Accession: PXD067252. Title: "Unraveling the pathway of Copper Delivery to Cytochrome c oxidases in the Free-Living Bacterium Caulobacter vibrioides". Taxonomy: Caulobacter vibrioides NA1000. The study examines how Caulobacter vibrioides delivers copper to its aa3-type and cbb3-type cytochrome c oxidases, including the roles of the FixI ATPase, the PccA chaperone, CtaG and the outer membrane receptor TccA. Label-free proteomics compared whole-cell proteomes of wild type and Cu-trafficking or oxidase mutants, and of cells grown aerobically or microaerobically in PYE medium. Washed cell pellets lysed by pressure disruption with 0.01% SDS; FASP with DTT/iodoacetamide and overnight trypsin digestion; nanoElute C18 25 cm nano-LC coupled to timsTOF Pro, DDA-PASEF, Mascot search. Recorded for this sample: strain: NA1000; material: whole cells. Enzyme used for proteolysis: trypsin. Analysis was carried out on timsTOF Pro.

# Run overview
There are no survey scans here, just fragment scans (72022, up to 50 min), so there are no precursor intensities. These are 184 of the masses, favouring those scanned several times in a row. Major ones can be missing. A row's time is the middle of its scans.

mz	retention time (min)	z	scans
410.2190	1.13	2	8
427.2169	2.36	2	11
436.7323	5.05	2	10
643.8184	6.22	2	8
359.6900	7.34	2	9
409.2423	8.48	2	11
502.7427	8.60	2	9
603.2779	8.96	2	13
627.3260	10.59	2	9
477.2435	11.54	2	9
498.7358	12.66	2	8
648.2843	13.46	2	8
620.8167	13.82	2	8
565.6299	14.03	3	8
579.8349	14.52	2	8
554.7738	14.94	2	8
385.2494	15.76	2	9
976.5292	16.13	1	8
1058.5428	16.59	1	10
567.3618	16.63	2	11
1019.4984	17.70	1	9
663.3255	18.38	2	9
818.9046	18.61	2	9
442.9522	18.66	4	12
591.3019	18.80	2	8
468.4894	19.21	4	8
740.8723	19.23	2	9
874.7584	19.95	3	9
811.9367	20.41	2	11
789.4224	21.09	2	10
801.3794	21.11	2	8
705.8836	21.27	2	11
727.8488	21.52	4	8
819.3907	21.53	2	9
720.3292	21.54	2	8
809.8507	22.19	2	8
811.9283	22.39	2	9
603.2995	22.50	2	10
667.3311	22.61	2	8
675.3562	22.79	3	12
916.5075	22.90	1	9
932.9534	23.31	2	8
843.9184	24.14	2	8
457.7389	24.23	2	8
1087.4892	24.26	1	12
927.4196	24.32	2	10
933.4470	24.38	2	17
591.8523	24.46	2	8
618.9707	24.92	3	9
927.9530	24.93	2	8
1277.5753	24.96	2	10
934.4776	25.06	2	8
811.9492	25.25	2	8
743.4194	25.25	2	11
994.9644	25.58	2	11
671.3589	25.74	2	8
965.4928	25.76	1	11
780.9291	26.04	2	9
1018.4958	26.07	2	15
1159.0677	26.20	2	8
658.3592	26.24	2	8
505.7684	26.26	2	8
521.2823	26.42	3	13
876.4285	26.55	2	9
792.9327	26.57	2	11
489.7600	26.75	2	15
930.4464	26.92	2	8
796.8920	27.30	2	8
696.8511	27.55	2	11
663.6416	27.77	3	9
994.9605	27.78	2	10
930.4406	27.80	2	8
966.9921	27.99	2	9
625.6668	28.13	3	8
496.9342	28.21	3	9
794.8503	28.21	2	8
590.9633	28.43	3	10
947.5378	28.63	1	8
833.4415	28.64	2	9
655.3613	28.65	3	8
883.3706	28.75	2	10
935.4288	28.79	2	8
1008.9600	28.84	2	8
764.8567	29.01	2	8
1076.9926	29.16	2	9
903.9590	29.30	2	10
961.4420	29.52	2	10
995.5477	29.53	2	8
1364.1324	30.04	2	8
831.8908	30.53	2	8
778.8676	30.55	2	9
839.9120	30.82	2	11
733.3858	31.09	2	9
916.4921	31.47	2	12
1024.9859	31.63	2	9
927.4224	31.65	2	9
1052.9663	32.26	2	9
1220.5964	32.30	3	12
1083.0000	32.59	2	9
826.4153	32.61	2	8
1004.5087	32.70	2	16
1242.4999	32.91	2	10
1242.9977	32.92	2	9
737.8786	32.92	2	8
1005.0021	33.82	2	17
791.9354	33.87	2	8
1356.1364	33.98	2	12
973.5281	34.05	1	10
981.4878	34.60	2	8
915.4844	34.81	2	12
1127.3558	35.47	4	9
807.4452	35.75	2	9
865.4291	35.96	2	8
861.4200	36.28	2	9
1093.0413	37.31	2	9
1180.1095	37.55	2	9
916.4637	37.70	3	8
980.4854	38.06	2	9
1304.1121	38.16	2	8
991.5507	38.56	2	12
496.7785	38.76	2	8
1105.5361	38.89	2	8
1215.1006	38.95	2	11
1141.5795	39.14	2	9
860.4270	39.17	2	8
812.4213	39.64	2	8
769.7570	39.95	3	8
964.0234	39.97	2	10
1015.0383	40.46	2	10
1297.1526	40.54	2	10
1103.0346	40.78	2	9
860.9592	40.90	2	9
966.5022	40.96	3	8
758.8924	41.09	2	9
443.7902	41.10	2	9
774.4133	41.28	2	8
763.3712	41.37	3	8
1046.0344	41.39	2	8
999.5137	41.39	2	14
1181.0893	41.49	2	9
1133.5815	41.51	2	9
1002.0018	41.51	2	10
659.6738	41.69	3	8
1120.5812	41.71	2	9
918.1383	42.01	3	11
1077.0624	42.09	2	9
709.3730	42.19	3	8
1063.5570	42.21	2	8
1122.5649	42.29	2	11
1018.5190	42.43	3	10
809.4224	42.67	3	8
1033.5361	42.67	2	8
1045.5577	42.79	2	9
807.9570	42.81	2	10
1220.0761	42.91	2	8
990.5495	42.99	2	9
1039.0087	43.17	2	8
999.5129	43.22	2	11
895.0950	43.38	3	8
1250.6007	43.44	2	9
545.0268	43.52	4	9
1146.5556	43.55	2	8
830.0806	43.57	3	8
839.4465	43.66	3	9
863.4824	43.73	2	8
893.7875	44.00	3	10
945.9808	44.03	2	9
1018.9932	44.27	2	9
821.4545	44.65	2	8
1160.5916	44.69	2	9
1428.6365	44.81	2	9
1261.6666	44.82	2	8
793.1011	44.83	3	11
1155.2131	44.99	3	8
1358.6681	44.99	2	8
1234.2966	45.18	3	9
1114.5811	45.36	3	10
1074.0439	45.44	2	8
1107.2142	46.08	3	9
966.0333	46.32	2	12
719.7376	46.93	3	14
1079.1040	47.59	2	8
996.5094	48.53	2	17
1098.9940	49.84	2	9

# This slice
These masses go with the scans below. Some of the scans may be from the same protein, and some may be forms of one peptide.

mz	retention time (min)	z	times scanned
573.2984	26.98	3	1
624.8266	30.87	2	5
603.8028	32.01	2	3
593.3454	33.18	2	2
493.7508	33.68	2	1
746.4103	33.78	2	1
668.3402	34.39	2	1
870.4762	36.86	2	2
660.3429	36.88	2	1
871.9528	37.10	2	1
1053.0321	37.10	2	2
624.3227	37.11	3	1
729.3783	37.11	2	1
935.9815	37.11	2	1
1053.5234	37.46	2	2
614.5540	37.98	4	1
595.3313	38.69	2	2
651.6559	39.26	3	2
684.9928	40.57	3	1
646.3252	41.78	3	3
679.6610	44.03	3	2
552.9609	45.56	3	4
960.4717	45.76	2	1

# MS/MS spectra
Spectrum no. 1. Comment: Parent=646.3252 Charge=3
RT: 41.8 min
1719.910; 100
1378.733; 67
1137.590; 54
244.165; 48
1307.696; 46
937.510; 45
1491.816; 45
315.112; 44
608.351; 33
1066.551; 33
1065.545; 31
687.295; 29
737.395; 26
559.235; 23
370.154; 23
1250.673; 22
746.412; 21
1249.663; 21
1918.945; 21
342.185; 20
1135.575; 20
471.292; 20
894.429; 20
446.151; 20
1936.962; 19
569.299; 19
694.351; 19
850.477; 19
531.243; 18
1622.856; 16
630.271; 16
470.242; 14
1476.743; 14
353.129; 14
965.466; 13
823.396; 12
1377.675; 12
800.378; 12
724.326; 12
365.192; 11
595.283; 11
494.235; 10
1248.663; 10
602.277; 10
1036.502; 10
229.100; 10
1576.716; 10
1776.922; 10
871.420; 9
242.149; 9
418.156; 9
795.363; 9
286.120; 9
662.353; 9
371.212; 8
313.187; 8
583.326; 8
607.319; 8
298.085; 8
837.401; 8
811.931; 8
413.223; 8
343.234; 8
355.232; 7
Assignment: C(cam)GPMLAGLAESLEHGAVPK, probability 0.99
From: Fumarylacetoacetase superfamily protein (CCNA_02614, A0A0H3CB03)
Peaks accounted for: y17 1719.910, y14 1378.733, y11 1137.590, y2 244.165, y13 1307.696, y9 937.510, y15 1491.816, b3 315.112, y6 608.351, y10 1066.551, b7 687.295, y7 737.395, b5 559.235, y12 1250.673, y15++ 746.412, internal PML 342.185, y5 471.292, b4 446.151, p 1936.962, y11++ 569.299, y8 850.477, a5 531.243, y16 1622.856, b6 630.271, internal PMLAG 470.242, b8 800.378, internal HGAV 365.192, a6 602.277, internal PM 229.100, b16-H2O 1576.716, y18 1776.922, b9 871.420, internal LAG 242.149, a4 418.156, internal GPM 286.120, internal AGLA 313.187, internal PMLAGL 583.326, y16++ 811.931, internal PMLA 413.223, y3 343.234, internal LAGL 355.232

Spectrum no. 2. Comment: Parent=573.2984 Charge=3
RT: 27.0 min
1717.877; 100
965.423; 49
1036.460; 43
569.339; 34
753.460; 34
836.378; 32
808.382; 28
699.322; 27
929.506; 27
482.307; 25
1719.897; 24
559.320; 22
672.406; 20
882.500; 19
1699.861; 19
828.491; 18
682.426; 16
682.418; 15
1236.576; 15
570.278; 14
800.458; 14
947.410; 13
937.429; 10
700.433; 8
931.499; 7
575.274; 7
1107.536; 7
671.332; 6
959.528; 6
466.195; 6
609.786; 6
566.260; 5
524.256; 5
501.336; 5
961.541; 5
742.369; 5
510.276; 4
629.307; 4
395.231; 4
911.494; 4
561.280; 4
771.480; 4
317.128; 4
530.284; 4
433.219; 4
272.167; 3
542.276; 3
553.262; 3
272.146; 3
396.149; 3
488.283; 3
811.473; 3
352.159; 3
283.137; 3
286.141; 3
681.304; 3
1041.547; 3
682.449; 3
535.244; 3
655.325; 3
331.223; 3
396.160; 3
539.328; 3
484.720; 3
Assignment: ERFHEHEALSPLPR, probability 0.99
From: Fumarylacetoacetase superfamily protein (CCNA_02614, A0A0H3CB03)
Peaks accounted for: p 1717.877, b7 965.423, b8 1036.460, y5 569.339, y7 753.460, b6 836.378, a6 808.382, b5 699.322, y4 482.307, y8 882.500, y6 682.426, b10 1236.576, b4 570.278, b7-H2O 947.410, a7 937.429, b9++ 575.274, b10-H2O++ 609.786, b9-H2O++ 566.260, internal SPLP 395.231, y13+++ 530.284, b3 433.219, y2 272.167, internal EHE 396.149, b5-H2O 681.304
Probably co-isolated: SQEQLAELAR, charge 2, m/z 572.80; its peaks: y4 488.283, y5 559.320, y6 672.406, y7 800.458, y8 929.506

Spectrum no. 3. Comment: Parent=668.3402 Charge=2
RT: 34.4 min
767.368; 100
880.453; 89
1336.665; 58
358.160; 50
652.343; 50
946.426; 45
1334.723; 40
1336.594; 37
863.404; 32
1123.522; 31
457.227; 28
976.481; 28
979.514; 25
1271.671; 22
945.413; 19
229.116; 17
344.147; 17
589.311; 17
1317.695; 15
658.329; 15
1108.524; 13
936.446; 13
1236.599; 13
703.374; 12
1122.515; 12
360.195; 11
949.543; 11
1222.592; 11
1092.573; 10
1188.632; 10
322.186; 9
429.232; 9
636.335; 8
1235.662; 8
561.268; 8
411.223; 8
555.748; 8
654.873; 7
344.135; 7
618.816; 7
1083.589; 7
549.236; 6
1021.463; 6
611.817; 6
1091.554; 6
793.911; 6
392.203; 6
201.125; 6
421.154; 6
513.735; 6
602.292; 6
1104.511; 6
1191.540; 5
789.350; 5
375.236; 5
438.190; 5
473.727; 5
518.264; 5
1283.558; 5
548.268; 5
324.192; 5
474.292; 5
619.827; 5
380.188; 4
Assignment: LVM(ox)LC(cam)NDVSLR, probability 0.90
From: Fumarylacetoacetase superfamily protein (CCNA_02614, A0A0H3CB03)
Peaks accounted for: y7 863.404, y9 1123.522, y8 976.481, y6 703.374, b3 360.195, y10 1222.592, y3 375.236
Probably co-isolated: IDEVLDGGSLYR, charge 2, m/z 668.84; its peaks: b2 229.116, b3 358.160, b4 457.227, y6 652.343, y7 767.368, y8 880.453, y9 979.514

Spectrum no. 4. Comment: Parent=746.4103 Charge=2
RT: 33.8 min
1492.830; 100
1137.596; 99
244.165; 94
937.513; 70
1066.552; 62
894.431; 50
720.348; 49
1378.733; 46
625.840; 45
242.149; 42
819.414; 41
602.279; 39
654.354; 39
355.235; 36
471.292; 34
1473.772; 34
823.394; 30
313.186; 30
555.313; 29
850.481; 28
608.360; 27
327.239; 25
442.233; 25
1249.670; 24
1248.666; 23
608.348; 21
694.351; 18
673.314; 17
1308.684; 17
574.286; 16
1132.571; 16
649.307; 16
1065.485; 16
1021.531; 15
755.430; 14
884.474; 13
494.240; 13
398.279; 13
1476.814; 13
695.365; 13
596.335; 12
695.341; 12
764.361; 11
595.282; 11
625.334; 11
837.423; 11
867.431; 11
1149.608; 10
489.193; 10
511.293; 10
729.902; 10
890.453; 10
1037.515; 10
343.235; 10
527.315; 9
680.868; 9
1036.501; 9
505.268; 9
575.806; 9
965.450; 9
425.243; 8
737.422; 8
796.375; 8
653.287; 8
Relative to scan 1, the neutral mass is about 445.15 Da lighter. Recurring here: scan 1's y3, y5, y6, y8, y9, y10, y11 and y14. Shifted by that mass: scan 1's b7 to 242.149 (b3 here), b8 to 355.235 (b4 here).
Assignment: LAGLAESLEHGAVPK, probability 0.99
From: Fumarylacetoacetase superfamily protein (CCNA_02614, A0A0H3CB03)
Peaks accounted for: y11 1137.596, y2 244.165, y9 937.513, y10 1066.552, y14 1378.733, y12++ 625.840, b3 242.149, y13++ 654.354, b4 355.235, y5 471.292, internal AGLA 313.186, b6 555.313, y8 850.481, a4 327.239, b13 isotope 1249.670, b13 1248.666, y6 608.348, b10 1021.531, b8 755.430, b9 884.474, b12 1149.608, y3 343.235, a6 527.315, y14-H2O++ 680.868, b8-H2O 737.422

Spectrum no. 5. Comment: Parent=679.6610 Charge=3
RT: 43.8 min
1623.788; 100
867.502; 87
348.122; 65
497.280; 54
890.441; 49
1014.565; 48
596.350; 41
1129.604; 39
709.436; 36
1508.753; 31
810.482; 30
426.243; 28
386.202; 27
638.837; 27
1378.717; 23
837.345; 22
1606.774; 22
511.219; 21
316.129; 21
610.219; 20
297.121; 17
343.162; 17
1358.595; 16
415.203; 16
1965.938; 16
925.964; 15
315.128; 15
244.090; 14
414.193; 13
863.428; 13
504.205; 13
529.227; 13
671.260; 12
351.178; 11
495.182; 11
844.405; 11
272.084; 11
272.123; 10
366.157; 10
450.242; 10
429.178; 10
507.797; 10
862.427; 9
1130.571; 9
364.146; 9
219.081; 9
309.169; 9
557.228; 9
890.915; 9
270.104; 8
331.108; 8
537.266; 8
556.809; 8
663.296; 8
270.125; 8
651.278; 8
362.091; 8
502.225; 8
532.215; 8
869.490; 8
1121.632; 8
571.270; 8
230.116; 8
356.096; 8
Assignment: ADAGVDMTFDFGTLVAHAAK, probability 0.99
From: Fumarylacetoacetase superfamily protein (CCNA_02614, A0A0H3CB03)
Peaks accounted for: y15 1623.788, y9 867.502, internal DMT 348.122, y5 497.280, y17++ 890.441, y10 1014.565, y6 596.350, y11 1129.604, y7 709.436, y14 1508.753, y8 810.482, y4 426.243, a5 386.202, y12++ 638.837, y15-NH3 1606.774, b6-H2O 511.219, b4-H2O 297.121, internal DAGV 343.162, y19 1965.938, y18++ 925.964, b4 315.128, b5 414.193, b6 529.227, internal AHAA 351.178, internal GVD 272.123, y10++ 507.797, a3 230.116

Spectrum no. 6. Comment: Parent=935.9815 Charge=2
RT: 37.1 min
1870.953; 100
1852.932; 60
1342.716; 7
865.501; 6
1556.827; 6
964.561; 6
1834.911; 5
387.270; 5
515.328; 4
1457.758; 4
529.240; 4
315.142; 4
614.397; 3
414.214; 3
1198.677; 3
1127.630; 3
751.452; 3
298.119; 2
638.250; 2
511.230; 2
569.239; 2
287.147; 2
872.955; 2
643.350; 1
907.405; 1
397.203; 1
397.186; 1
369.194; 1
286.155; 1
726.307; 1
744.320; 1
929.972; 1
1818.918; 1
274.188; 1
Assignment: QWVDGSAYVNHVQLVR, probability 0.99
From: Fumarylacetoacetase superfamily protein (CCNA_02614, A0A0H3CB03)
Peaks accounted for: p 1870.953, y12 1342.716, y7 865.501, y14 1556.827, y8 964.561, y3 387.270, y4 515.328, y13 1457.758, b4 529.240, b2 315.142, y5 614.397, b3 414.214, y10 1198.677, y9 1127.630, y6 751.452, b2-NH3 298.119, b4-H2O 511.230, b5-NH3 569.239, a2 287.147, y11++ 643.350, b8 907.405, b3-NH3 397.186, b7-H2O 726.307, b7 744.320, y2 274.188

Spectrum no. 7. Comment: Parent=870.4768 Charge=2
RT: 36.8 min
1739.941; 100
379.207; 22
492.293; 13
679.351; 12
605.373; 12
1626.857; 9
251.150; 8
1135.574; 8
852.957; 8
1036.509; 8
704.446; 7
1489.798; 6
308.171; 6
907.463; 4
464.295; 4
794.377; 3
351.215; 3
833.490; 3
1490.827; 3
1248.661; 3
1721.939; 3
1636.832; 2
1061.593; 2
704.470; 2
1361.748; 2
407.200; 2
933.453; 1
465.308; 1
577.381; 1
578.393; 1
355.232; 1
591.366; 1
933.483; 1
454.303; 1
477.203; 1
Assignment: LHGALLVELDGKDFGR, probability 0.99
From: Fumarylacetoacetase superfamily protein (CCNA_02614, A0A0H3CB03)
Peaks accounted for: p 1739.941, b4 379.207, b5 492.293, y6 679.351, b6 605.373, y15 1626.857, b2 251.150, y10 1135.574, y9 1036.509, b7 704.446, y14 1489.798, b3 308.171, y8 907.463, a5 464.295, y7 794.377, a4 351.215, b8 833.490, y11 1248.661, b10 1061.593, b13 1361.748, a6 577.381, internal GALL 355.232, y4-NH3 477.203

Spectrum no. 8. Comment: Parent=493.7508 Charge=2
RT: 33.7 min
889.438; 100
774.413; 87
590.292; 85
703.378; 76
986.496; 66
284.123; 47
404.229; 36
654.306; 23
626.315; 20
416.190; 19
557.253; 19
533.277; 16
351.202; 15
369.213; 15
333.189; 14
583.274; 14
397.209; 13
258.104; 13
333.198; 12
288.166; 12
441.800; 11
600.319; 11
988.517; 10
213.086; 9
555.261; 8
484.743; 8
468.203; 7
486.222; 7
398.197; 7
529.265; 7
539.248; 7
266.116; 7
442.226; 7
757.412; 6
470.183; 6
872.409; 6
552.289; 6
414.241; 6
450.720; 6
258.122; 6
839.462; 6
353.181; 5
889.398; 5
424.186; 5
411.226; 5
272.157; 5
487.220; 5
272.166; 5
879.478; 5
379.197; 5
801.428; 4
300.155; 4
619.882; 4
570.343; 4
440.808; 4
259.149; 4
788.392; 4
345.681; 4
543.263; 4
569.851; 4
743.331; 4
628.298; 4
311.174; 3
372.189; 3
Assignment: PDALGEAWK, probability 0.99
From: Fumarylacetoacetase superfamily protein (CCNA_02614, A0A0H3CB03)
Peaks accounted for: y8 889.438, y7 774.413, y5 590.292, y6 703.378, p 986.496, b3 284.123, y3 404.229, b7 654.306, a7 626.315, y4 533.277, a4 369.213, y2 333.189, b6 583.274, b4 397.209, b2 213.086, p-H2O++ 484.743, b3-H2O 266.116, y8-NH3 872.409, internal AW 258.122, b4-H2O 379.197, internal DAL 300.155

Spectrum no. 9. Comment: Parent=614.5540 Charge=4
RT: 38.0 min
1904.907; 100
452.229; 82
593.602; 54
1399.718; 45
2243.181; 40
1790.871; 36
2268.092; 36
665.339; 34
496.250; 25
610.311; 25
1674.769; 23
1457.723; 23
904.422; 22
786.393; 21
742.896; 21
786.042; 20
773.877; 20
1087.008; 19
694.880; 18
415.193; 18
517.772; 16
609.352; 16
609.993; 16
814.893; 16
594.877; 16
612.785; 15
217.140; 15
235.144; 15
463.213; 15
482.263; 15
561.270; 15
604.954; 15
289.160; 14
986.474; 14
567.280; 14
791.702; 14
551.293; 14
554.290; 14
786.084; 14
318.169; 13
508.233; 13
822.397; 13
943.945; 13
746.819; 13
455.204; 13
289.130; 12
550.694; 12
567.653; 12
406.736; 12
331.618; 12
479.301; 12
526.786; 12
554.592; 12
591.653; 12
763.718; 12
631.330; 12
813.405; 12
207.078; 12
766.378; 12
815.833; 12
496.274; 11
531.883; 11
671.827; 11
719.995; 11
Assignment: VALMADKLDHHPEWFNVYNR, probability 0.90
From: Putative pterin-4-alpha-carbinolamine dehydratase (CCNA_00245, B8GYB5)
Peaks accounted for: b16 1904.907, y3 452.229, b15 1790.871, y18-NH3 2268.092, y5 665.339, b13 1457.723, y19+++ 786.042, y9++ 612.785, y2 289.160, y4 551.293, b14++ 822.397, b16-H2O++ 943.945, b14-H2O++ 813.405

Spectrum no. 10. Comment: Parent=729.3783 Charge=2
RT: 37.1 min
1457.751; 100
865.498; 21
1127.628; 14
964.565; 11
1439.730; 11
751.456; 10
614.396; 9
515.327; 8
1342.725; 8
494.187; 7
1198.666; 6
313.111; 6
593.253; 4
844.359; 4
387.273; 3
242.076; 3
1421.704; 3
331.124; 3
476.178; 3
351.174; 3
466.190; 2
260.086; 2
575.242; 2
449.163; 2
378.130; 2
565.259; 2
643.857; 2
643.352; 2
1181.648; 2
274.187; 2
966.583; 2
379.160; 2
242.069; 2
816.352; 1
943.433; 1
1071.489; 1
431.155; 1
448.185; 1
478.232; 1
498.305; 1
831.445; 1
Against scan 6, the neutral mass is about 413.21 Da lighter. The peaks in common include scan 6's y5, y6, y7, y8, y9, y10, y11++ and y12. Shifted by that mass: scan 6's b8 to 494.187 (b5 here).
Assignment: DGSAYVNHVQLVR, probability 0.99
From: Fumarylacetoacetase superfamily protein (CCNA_02614, A0A0H3CB03)
Peaks accounted for: p 1457.751, y7 865.498, y9 1127.628, y8 964.565, y6 751.456, y5 614.396, y4 515.327, y12 1342.725, b5 494.187, y10 1198.666, b4-H2O 313.111, b6 593.253, b8 844.359, y3 387.273, b3-H2O 242.076, b4 331.124, b5-H2O 476.178, internal VNH 351.174, a5 466.190, b3 260.086, b6-H2O 575.242, a6 565.259, y11++ isotope 643.857, y11++ 643.352, y10-NH3 1181.648, y2 274.187, internal GSAY 379.160, b9 943.433, b10 1071.489, y4-NH3 498.305

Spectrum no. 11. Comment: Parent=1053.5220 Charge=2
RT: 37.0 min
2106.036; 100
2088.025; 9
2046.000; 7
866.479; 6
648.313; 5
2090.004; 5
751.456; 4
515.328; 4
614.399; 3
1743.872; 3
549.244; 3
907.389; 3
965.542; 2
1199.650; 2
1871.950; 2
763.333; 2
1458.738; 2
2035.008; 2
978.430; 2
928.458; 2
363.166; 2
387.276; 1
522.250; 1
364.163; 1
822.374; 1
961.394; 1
Relative to scan 6, the neutral mass is about 235.08 Da heavier. Shared peaks include that scan's y3, y4, y5 and y6. Shifted by that mass: that scan's y8 to 1199.650 (y10 here).
Assignment: AYQWVDGSAYVN(deam)HVQLVR, probability 0.99
From: Fumarylacetoacetase superfamily protein (CCNA_02614, A0A0H3CB03)
Peaks accounted for: p 2106.036, y7 866.479, b5 648.313, y6 751.456, y4 515.328, y5 614.399, y15 1743.872, b4 549.244, b8 907.389, y8 965.542, y10 1199.650, y16 1871.950, b6 763.333, y13 1458.738, y17 2035.008, b9 978.430, b3 363.166, y3 387.276, b9-NH3 961.394

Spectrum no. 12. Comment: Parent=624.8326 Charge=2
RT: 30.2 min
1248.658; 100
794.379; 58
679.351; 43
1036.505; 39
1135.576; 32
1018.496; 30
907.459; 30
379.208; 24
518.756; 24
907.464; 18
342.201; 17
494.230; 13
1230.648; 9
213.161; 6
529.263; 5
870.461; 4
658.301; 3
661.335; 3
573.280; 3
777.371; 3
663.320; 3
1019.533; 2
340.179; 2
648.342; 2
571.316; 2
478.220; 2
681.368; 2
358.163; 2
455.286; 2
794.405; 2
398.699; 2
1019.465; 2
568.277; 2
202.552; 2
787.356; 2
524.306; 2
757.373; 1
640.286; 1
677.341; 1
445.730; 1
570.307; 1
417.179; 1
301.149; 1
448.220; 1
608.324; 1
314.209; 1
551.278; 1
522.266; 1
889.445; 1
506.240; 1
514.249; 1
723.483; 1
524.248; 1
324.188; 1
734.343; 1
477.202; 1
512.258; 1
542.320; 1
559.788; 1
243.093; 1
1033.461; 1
Against scan 7, the neutral mass is about 491.29 Da lighter. Recurring here: scan 7's y6, y7, y8, y9 and y10. Shifted by that mass: that scan's b7 to 213.161 (b2 here), b8 to 342.201 (b3 here), b10 to 570.307 (b5 here), b13 to 870.461 (b8 here).
Assignment: LVELDGKDFGR, probability 0.99
From: Fumarylacetoacetase superfamily protein (CCNA_02614, A0A0H3CB03)
Peaks accounted for: p 1248.658, y7 794.379, y6 679.351, y9 1036.505, y10 1135.576, y9-H2O 1018.496, y3 379.208, y9++ 518.756, y8 907.464, b3 342.201, y4 494.230, b2 213.161, b10-NH3++ 529.263, b8 870.461, y6-H2O 661.335, y6++ 340.179, internal ELD 358.163, b4 455.286, b5 570.307, internal DGK 301.149, internal GKDF 448.220, a3 314.209, y8-H2O 889.445, b3-H2O 324.188, a5 542.320

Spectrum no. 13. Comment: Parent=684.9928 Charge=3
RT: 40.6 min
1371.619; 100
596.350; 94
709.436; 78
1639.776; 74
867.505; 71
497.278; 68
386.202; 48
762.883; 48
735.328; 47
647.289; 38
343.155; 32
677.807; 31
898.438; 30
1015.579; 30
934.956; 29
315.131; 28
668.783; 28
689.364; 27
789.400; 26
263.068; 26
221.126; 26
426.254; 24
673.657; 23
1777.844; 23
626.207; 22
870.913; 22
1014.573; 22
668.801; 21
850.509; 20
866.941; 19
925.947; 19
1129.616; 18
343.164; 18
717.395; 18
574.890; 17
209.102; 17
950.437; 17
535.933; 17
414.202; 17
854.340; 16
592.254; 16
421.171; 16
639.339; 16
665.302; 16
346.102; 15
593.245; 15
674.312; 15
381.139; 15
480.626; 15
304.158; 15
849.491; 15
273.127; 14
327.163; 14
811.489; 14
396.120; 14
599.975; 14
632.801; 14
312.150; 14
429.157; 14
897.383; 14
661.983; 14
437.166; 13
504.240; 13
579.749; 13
Compared with scan 5, this peptide measures about 16.00 Da heavier. Shared peaks include scan 5's b5, y4, y5, y6, y7, y9, y10 and y11. Moved by the same mass, divided by the ion's charge: scan 5's y15 to 1639.776, y17++ to 898.438.
Assignment: ADAGVDM(ox)TFDFGTLVAHAAK, probability 0.99
From: Fumarylacetoacetase superfamily protein (CCNA_02614, A0A0H3CB03)
Peaks accounted for: y6 596.350, y7 709.436, y15 1639.776, y9 867.505, y5 497.278, a5 386.202, y14++ 762.883, y17++ 898.438, b4 315.131, y13++ 689.364, y4 426.254, y17-H2O 1777.844, y10 1014.573, y11 1129.616, internal DAGV 343.164, b5 414.202, internal DFGT 421.171, y9-H2O 849.491

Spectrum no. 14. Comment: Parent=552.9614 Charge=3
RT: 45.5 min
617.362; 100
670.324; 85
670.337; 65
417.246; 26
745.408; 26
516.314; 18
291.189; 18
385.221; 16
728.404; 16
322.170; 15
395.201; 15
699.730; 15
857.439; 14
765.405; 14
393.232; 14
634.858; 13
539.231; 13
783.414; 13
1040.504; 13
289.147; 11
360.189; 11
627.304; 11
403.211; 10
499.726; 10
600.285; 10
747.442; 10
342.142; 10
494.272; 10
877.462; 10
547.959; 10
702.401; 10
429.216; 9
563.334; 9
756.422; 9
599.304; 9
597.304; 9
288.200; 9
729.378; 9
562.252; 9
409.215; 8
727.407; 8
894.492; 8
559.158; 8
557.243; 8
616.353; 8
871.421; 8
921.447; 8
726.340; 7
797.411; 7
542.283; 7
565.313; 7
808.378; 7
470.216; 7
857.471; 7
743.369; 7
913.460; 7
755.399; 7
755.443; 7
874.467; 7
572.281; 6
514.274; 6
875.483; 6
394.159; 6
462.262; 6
Assignment: GHSIFGAIEQTVERI, probability 0.99
From: Fumarylacetoacetase superfamily protein (CCNA_02614, A0A0H3CB03)
Peaks accounted for: y5 617.362, b7 670.324, y3 417.246, y6 745.408, y4 516.314, y6-NH3 728.404, b4 395.201, y7-NH3 857.439, b8-H2O 765.405, b8 783.414, b10 1040.504, y8++ 494.272, y7-NH3++ 429.216, b6 599.304, y2 288.200, y6-H2O 727.407, y7 874.467

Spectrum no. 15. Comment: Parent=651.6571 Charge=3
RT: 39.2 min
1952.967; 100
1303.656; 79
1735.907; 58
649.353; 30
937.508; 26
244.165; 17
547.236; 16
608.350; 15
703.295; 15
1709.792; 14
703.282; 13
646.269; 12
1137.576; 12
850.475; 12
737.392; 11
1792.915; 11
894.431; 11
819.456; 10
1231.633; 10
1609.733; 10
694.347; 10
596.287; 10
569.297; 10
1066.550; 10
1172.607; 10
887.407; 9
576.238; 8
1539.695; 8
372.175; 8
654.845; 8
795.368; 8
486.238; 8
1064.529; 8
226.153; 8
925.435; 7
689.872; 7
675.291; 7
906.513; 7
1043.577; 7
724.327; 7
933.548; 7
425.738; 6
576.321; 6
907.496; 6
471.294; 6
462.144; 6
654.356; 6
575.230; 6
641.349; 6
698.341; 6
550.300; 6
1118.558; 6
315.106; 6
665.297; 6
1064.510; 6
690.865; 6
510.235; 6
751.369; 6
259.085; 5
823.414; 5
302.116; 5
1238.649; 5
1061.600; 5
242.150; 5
Relative to scan 1, the neutral mass is about 16.00 Da heavier. Recurring here: that scan's y5, y6, y7, y8, y9, y10, y11 and y11++. Moved by the same mass: scan 1's b4 to 462.144, b5 to 575.230, b6 to 646.269, b7 to 703.295, b9 to 887.407.
Assignment: C(cam)GPM(ox)LAGLAESLEHGAVPK, probability 0.99
From: Fumarylacetoacetase superfamily protein (CCNA_02614, A0A0H3CB03)
Peaks accounted for: y17 1735.907, y9 937.508, y2 244.165, a5 547.236, y6 608.350, b7 703.295, b17 1709.792, b6 646.269, y11 1137.576, y8 850.475, y7 737.392, y18 1792.915, y11++ 569.297, y10 1066.550, b9 887.407, b15 1539.695, internal PM(ox)LAG 486.238, y2-H2O 226.153, y14++ 689.872, a7 675.291, y8++ 425.738, y5 471.294, b4 462.144, y13++ 654.356, b5 575.230, b9-CH4SO 823.414, internal GPM(ox) 302.116, internal LAG 242.150

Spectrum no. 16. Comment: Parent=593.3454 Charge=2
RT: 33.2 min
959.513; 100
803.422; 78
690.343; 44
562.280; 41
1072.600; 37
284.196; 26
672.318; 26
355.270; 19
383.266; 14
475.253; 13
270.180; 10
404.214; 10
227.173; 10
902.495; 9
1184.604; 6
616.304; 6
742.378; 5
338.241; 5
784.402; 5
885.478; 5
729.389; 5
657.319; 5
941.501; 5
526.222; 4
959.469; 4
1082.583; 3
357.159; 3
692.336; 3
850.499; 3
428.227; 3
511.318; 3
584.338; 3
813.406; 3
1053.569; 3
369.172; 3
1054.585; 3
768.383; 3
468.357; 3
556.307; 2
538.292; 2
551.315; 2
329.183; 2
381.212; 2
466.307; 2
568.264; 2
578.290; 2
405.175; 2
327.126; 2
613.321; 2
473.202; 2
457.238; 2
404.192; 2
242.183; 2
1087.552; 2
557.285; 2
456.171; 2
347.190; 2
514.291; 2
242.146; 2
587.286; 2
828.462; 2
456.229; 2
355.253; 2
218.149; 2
Assignment: ILGVLQSAGEAK, probability 0.99
From: Conserved hypothetical secreted protein (CCNA_03780, A0A0H3CD68)
Peaks accounted for: y10 959.513, y8 803.422, y7 690.343, y6 562.280, y11 1072.600, b3 284.196, y7-H2O 672.318, a4 355.270, b4 383.266, y5 475.253, internal LGV 270.180, y4 404.214, b2 227.173, y9 902.495, y9-NH3 885.478, y10-H2O 941.501, p-H2O++ 584.338, y11-H2O 1054.585, y3-H2O 329.183, y5-H2O 457.238, y3 347.190, y2 218.149

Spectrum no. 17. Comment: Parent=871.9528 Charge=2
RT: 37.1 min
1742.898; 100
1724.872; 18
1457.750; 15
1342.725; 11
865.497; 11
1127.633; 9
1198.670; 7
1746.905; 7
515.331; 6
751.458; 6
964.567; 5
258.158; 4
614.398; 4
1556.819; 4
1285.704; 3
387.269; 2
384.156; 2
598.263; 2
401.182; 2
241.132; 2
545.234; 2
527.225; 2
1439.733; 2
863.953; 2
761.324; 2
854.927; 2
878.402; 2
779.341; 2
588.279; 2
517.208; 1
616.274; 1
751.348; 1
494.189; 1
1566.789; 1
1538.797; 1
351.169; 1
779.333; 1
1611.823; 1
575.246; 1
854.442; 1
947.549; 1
Compared with scan 6, the neutral mass is about 128.06 Da lighter. Recurring here: that scan's y6, y7, y8, y9, y10, y12, y13 and y14. Shifted by that mass: scan 6's b4 to 401.182 (b3 here), b7 to 616.274 (b6 here), b8 to 779.333 (b7 here).
Assignment: WVDGSAYVNHVQLVR, probability 0.99
From: Fumarylacetoacetase superfamily protein (CCNA_02614, A0A0H3CB03)
Peaks accounted for: p 1742.898, y13 1457.750, y12 1342.725, y7 865.497, y9 1127.633, y10 1198.670, y4 515.331, y6 751.458, y8 964.567, a2 258.158, y5 614.398, y14 1556.819, y11 1285.704, y3 387.269, b6-H2O 598.263, b3 401.182, b5 545.234, b5-H2O 527.225, y13-H2O 1439.733, b7-H2O 761.324, b8 878.402, a6 588.279, b6 616.274, y14-H2O 1538.797, b7 779.333, y8-NH3 947.549

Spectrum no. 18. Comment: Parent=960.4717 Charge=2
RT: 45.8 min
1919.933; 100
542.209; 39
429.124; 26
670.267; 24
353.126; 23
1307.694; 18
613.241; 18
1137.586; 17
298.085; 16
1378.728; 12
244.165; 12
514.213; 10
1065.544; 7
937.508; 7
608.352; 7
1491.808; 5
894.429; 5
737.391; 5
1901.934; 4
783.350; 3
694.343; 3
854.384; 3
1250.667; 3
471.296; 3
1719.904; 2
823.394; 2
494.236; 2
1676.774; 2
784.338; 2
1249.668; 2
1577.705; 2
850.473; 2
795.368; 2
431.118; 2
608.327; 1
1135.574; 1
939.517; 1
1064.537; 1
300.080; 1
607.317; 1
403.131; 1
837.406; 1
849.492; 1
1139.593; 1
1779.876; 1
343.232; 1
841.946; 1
Against scan 1, the neutral mass is about 17.02 Da lighter. The peaks in common include that scan's y8, y9, y11, y12, y13, y14, y15 and y17. Shifted by that mass: scan 1's b3 to 298.085, b4 to 429.124, b5 to 542.209, b6 to 613.241, b7 to 670.267.
Assignment: C(pyrocam)GPMLAGLAESLEHGAVPK, probability 0.75
From: Fumarylacetoacetase superfamily protein (CCNA_02614, A0A0H3CB03), if the peptide is right
Peaks accounted for: p 1919.933, b5 542.209, b4 429.124, b7 670.267, y13 1307.694, b6 613.241, y11 1137.586, b3 298.085, y14 1378.728, y2 244.165, a5 514.213, y9 937.508, y6 608.352, y15 1491.808, y7 737.391, b8 783.350, b9 854.384, y12 1250.667, y5 471.296, y17 1719.904, b17 1676.774, b16 1577.705, y8 850.473, y3 343.232

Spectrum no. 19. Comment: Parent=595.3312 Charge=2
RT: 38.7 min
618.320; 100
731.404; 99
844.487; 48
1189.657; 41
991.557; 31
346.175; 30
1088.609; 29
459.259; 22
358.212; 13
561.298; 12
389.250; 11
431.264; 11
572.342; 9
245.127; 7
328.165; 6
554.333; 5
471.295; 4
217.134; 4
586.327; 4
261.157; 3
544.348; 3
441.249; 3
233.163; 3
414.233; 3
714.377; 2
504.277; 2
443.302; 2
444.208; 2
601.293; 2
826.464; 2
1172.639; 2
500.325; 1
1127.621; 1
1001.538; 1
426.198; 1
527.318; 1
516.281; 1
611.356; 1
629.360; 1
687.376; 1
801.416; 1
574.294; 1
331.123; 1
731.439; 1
Assignment: TPFLLGGDTIR, probability 0.99
From: Fumarylacetoacetase superfamily protein (CCNA_02614, A0A0H3CB03)
Peaks accounted for: y6 618.320, y7 731.404, y8 844.487, p 1189.657, y9 991.557, b3 346.175, y10 1088.609, b4 459.259, internal PFL 358.212, y5 561.298, y3 389.250, a4 431.264, b5 572.342, internal PF 245.127, b3-H2O 328.165, b5-H2O 554.333, internal PFLL 471.295, internal PF-CO 217.134, p-H2O++ 586.327, internal FL 261.157, a5 544.348, b4-H2O 441.249, internal FL-CO 233.163, y8-NH3++ 414.233, y7-NH3 714.377, y4 504.277, y6-NH3 601.293, b6-H2O 611.356, b6 629.360, b8 801.416, internal GGDT 331.123

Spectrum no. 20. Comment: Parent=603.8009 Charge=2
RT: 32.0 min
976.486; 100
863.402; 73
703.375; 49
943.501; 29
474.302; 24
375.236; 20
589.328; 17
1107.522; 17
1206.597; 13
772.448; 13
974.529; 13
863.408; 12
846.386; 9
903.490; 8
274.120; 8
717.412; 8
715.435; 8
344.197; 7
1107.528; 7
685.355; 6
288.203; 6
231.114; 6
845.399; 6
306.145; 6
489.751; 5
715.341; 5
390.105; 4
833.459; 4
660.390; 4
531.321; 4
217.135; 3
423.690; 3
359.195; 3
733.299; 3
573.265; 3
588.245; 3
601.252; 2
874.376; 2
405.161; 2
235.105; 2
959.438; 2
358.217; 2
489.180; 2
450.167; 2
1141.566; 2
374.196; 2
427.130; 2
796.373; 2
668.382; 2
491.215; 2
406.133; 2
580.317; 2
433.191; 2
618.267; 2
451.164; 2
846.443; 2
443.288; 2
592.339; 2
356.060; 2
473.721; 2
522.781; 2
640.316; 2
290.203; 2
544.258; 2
Compared with scan 3, this peptide measures about 129.08 Da lighter. Shared peaks include that scan's y3, y6, y7 and y8. Moved by the same mass: scan 3's b3 to 231.114 (b2 here).
Assignment: VMLC(cam)NDVSLR, probability 0.99
From: Fumarylacetoacetase superfamily protein (CCNA_02614, A0A0H3CB03)
Peaks accounted for: y8 976.486, y7 863.402, y6 703.375, y4 474.302, y3 375.236, y5 589.328, p 1206.597, y7-NH3 846.386, internal LC(cam) 274.120, b3 344.197, y9 1107.528, y6-H2O 685.355, y2 288.203, b2 231.114, y7-H2O 845.399, internal C(cam)ND 390.105, y7-NH3++ 423.690, b6 733.299, b5-NH3 601.252, internal MLC(cam) 405.161, b5 618.267

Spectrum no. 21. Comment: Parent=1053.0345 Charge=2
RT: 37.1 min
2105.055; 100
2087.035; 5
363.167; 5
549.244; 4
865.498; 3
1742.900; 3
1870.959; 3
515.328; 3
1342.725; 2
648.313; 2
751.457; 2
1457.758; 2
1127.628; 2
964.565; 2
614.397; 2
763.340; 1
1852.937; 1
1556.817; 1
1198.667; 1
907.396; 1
Against scan 11, this peptide measures about 0.97 Da lighter. Recurring here: that scan's b3, b4, b5, b6, b8, y4, y5 and y6. Moved by the same mass: that scan's y7 to 865.498, y8 to 964.565, y10 to 1198.667, y13 to 1457.758, y15 to 1742.900.
Assignment: AYQWVDGSAYVNHVQLVR, probability 0.99
From: Fumarylacetoacetase superfamily protein (CCNA_02614, A0A0H3CB03)
Peaks accounted for: p 2105.055, b3 363.167, b4 549.244, y7 865.498, y15 1742.900, y16 1870.959, y4 515.328, y12 1342.725, b5 648.313, y6 751.457, y13 1457.758, y9 1127.628, y8 964.565, y5 614.397, b6 763.340, y16-H2O 1852.937, y14 1556.817, y10 1198.667, b8 907.396

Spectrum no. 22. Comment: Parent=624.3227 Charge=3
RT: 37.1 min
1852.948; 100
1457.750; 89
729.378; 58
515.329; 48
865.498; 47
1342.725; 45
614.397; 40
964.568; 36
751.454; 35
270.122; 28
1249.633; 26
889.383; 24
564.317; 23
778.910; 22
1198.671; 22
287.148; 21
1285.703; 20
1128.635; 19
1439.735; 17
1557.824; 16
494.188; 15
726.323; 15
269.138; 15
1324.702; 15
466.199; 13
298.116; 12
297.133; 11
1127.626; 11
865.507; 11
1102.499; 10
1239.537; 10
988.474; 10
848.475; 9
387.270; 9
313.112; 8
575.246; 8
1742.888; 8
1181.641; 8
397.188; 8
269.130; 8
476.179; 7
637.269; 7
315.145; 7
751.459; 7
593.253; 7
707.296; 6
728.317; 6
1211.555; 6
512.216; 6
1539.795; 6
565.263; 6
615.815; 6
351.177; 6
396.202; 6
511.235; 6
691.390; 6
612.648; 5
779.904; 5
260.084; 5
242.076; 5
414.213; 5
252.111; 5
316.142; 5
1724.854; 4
Same neutral mass as scan 6, at another charge and at about the same time. The peaks in common include scan 6's y5, y6, y7, y8, y9, y10, y12 and y13.
Assignment: QWVDGSAYVNHVQLVR, probability 0.99
From: Fumarylacetoacetase superfamily protein (CCNA_02614, A0A0H3CB03)
Peaks accounted for: y13 1457.750, y13++ 729.378, y4 515.329, y7 865.498, y12 1342.725, y5 614.397, y8 964.568, b8-H2O 889.383, y9++ 564.317, y14++ 778.910, y10 1198.671, a2 287.148, y11 1285.703, y13-H2O 1439.735, b7-H2O 726.323, y12-H2O 1324.702, b2-NH3 298.116, b2-H2O 297.133, y9 1127.626, b10-H2O 1102.499, b11-H2O 1239.537, y7-NH3 848.475, y3 387.270, y15 1742.888, y10-NH3 1181.641, b3-NH3 397.188, b2 315.145, y6 751.459, b4-NH3 512.216, y14-NH3 1539.795, internal VNH 351.177, b3-H2O 396.202, b4-H2O 511.235, b3 414.213, internal NH 252.111

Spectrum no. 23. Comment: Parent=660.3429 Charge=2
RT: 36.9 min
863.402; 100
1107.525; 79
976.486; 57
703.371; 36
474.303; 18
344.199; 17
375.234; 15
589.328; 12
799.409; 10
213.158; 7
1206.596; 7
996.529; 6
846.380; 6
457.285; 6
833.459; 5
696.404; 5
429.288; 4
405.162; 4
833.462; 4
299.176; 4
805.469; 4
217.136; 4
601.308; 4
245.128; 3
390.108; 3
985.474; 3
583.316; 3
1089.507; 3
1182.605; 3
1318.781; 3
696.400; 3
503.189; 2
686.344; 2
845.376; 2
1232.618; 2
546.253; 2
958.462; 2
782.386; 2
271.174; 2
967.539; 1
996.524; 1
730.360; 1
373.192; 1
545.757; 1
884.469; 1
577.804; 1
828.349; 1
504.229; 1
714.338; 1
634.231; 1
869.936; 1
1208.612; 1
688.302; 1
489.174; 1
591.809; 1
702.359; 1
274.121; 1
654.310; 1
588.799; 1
Compared with scan 3, this peptide measures about 15.99 Da lighter. The peaks in common include scan 3's y3, y6, y7 and y8. Shifted by that mass: that scan's b3 to 344.199, y9 to 1107.525, y10 to 1206.596.
Assignment: LVMLC(cam)NDVSLR, probability 0.99
From: Fumarylacetoacetase superfamily protein (CCNA_02614, A0A0H3CB03)
Peaks accounted for: y7 863.402, y9 1107.525, y8 976.486, y6 703.371, y4 474.303, b3 344.199, y3 375.234, y5 589.328, b2 213.158, y10 1206.596, b7 846.380, b4 457.285, a4 429.288, internal MLC(cam) 405.162, internal C(cam)ND 390.108, y9-H2O 1089.507, internal LC(cam)ND 503.189, y6-NH3 686.344, y2-NH3 271.174, y9-NH3++ 545.757, internal VMLC(cam) 504.229, internal C(cam)NDV 489.174, internal LC(cam) 274.121
Probably co-isolated: SRPIELHYWPTPNGWK, charge 3, m/z 661.01; its peaks: b5 583.316, y5 601.308, b6 696.400, y6 702.359, y7 799.409, b7 833.459, b8 996.524, b9 1182.605

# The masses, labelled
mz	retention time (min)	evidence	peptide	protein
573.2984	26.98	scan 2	ERFHEHEALSPLPR	Fumarylacetoacetase superfamily protein (A0A0H3CB03)
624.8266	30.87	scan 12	LVELDGKDFGR	Fumarylacetoacetase superfamily protein (A0A0H3CB03)
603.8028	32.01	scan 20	VMLC(cam)NDVSLR	Fumarylacetoacetase superfamily protein (A0A0H3CB03)
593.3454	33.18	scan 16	ILGVLQSAGEAK	Conserved hypothetical secreted protein (A0A0H3CD68)
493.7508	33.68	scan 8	PDALGEAWK	Fumarylacetoacetase superfamily protein (A0A0H3CB03)
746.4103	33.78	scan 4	LAGLAESLEHGAVPK	Fumarylacetoacetase superfamily protein (A0A0H3CB03)
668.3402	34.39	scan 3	LVM(ox)LC(cam)NDVSLR	Fumarylacetoacetase superfamily protein (A0A0H3CB03)
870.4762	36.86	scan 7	LHGALLVELDGKDFGR	Fumarylacetoacetase superfamily protein (A0A0H3CB03)
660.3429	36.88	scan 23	LVMLC(cam)NDVSLR	Fumarylacetoacetase superfamily protein (A0A0H3CB03)
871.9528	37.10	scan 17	WVDGSAYVNHVQLVR	Fumarylacetoacetase superfamily protein (A0A0H3CB03)
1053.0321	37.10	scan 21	AYQWVDGSAYVNHVQLVR	Fumarylacetoacetase superfamily protein (A0A0H3CB03)
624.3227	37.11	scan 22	QWVDGSAYVNHVQLVR	Fumarylacetoacetase superfamily protein (A0A0H3CB03)
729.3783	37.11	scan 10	DGSAYVNHVQLVR	Fumarylacetoacetase superfamily protein (A0A0H3CB03)
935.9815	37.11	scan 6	QWVDGSAYVNHVQLVR	Fumarylacetoacetase superfamily protein (A0A0H3CB03)
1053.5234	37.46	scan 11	AYQWVDGSAYVN(deam)HVQLVR	Fumarylacetoacetase superfamily protein (A0A0H3CB03)
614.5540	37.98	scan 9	VALMADKLDHHPEWFNVYNR	CCNA_00245
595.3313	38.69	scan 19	TPFLLGGDTIR	Fumarylacetoacetase superfamily protein (A0A0H3CB03)
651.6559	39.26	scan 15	C(cam)GPM(ox)LAGLAESLEHGAVPK	Fumarylacetoacetase superfamily protein (A0A0H3CB03)
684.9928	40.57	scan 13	ADAGVDM(ox)TFDFGTLVAHAAK	Fumarylacetoacetase superfamily protein (A0A0H3CB03)
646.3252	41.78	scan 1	C(cam)GPMLAGLAESLEHGAVPK	Fumarylacetoacetase superfamily protein (A0A0H3CB03)
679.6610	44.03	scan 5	ADAGVDMTFDFGTLVAHAAK	Fumarylacetoacetase superfamily protein (A0A0H3CB03)
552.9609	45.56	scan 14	GHSIFGAIEQTVERI	Fumarylacetoacetase superfamily protein (A0A0H3CB03)
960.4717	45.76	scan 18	C(pyrocam)GPMLAGLAESLEHGAVPK (uncertain)	Fumarylacetoacetase superfamily protein (A0A0H3CB03), if the peptide is right

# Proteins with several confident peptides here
- Scans 1, 2, 3, 4, 5, 6, 7, 8, 10, 11, 12, 13, 14, 15, 17, 19, 20, 21, 22 and 23: 15 peptides of Fumarylacetoacetase superfamily protein (CCNA_02614, A0A0H3CB03). These scans cover residues 44-94, 163-173, 202-210, 214-249, 303-313 and 321-335 of its 335 residues. Scan 18 may belong here too.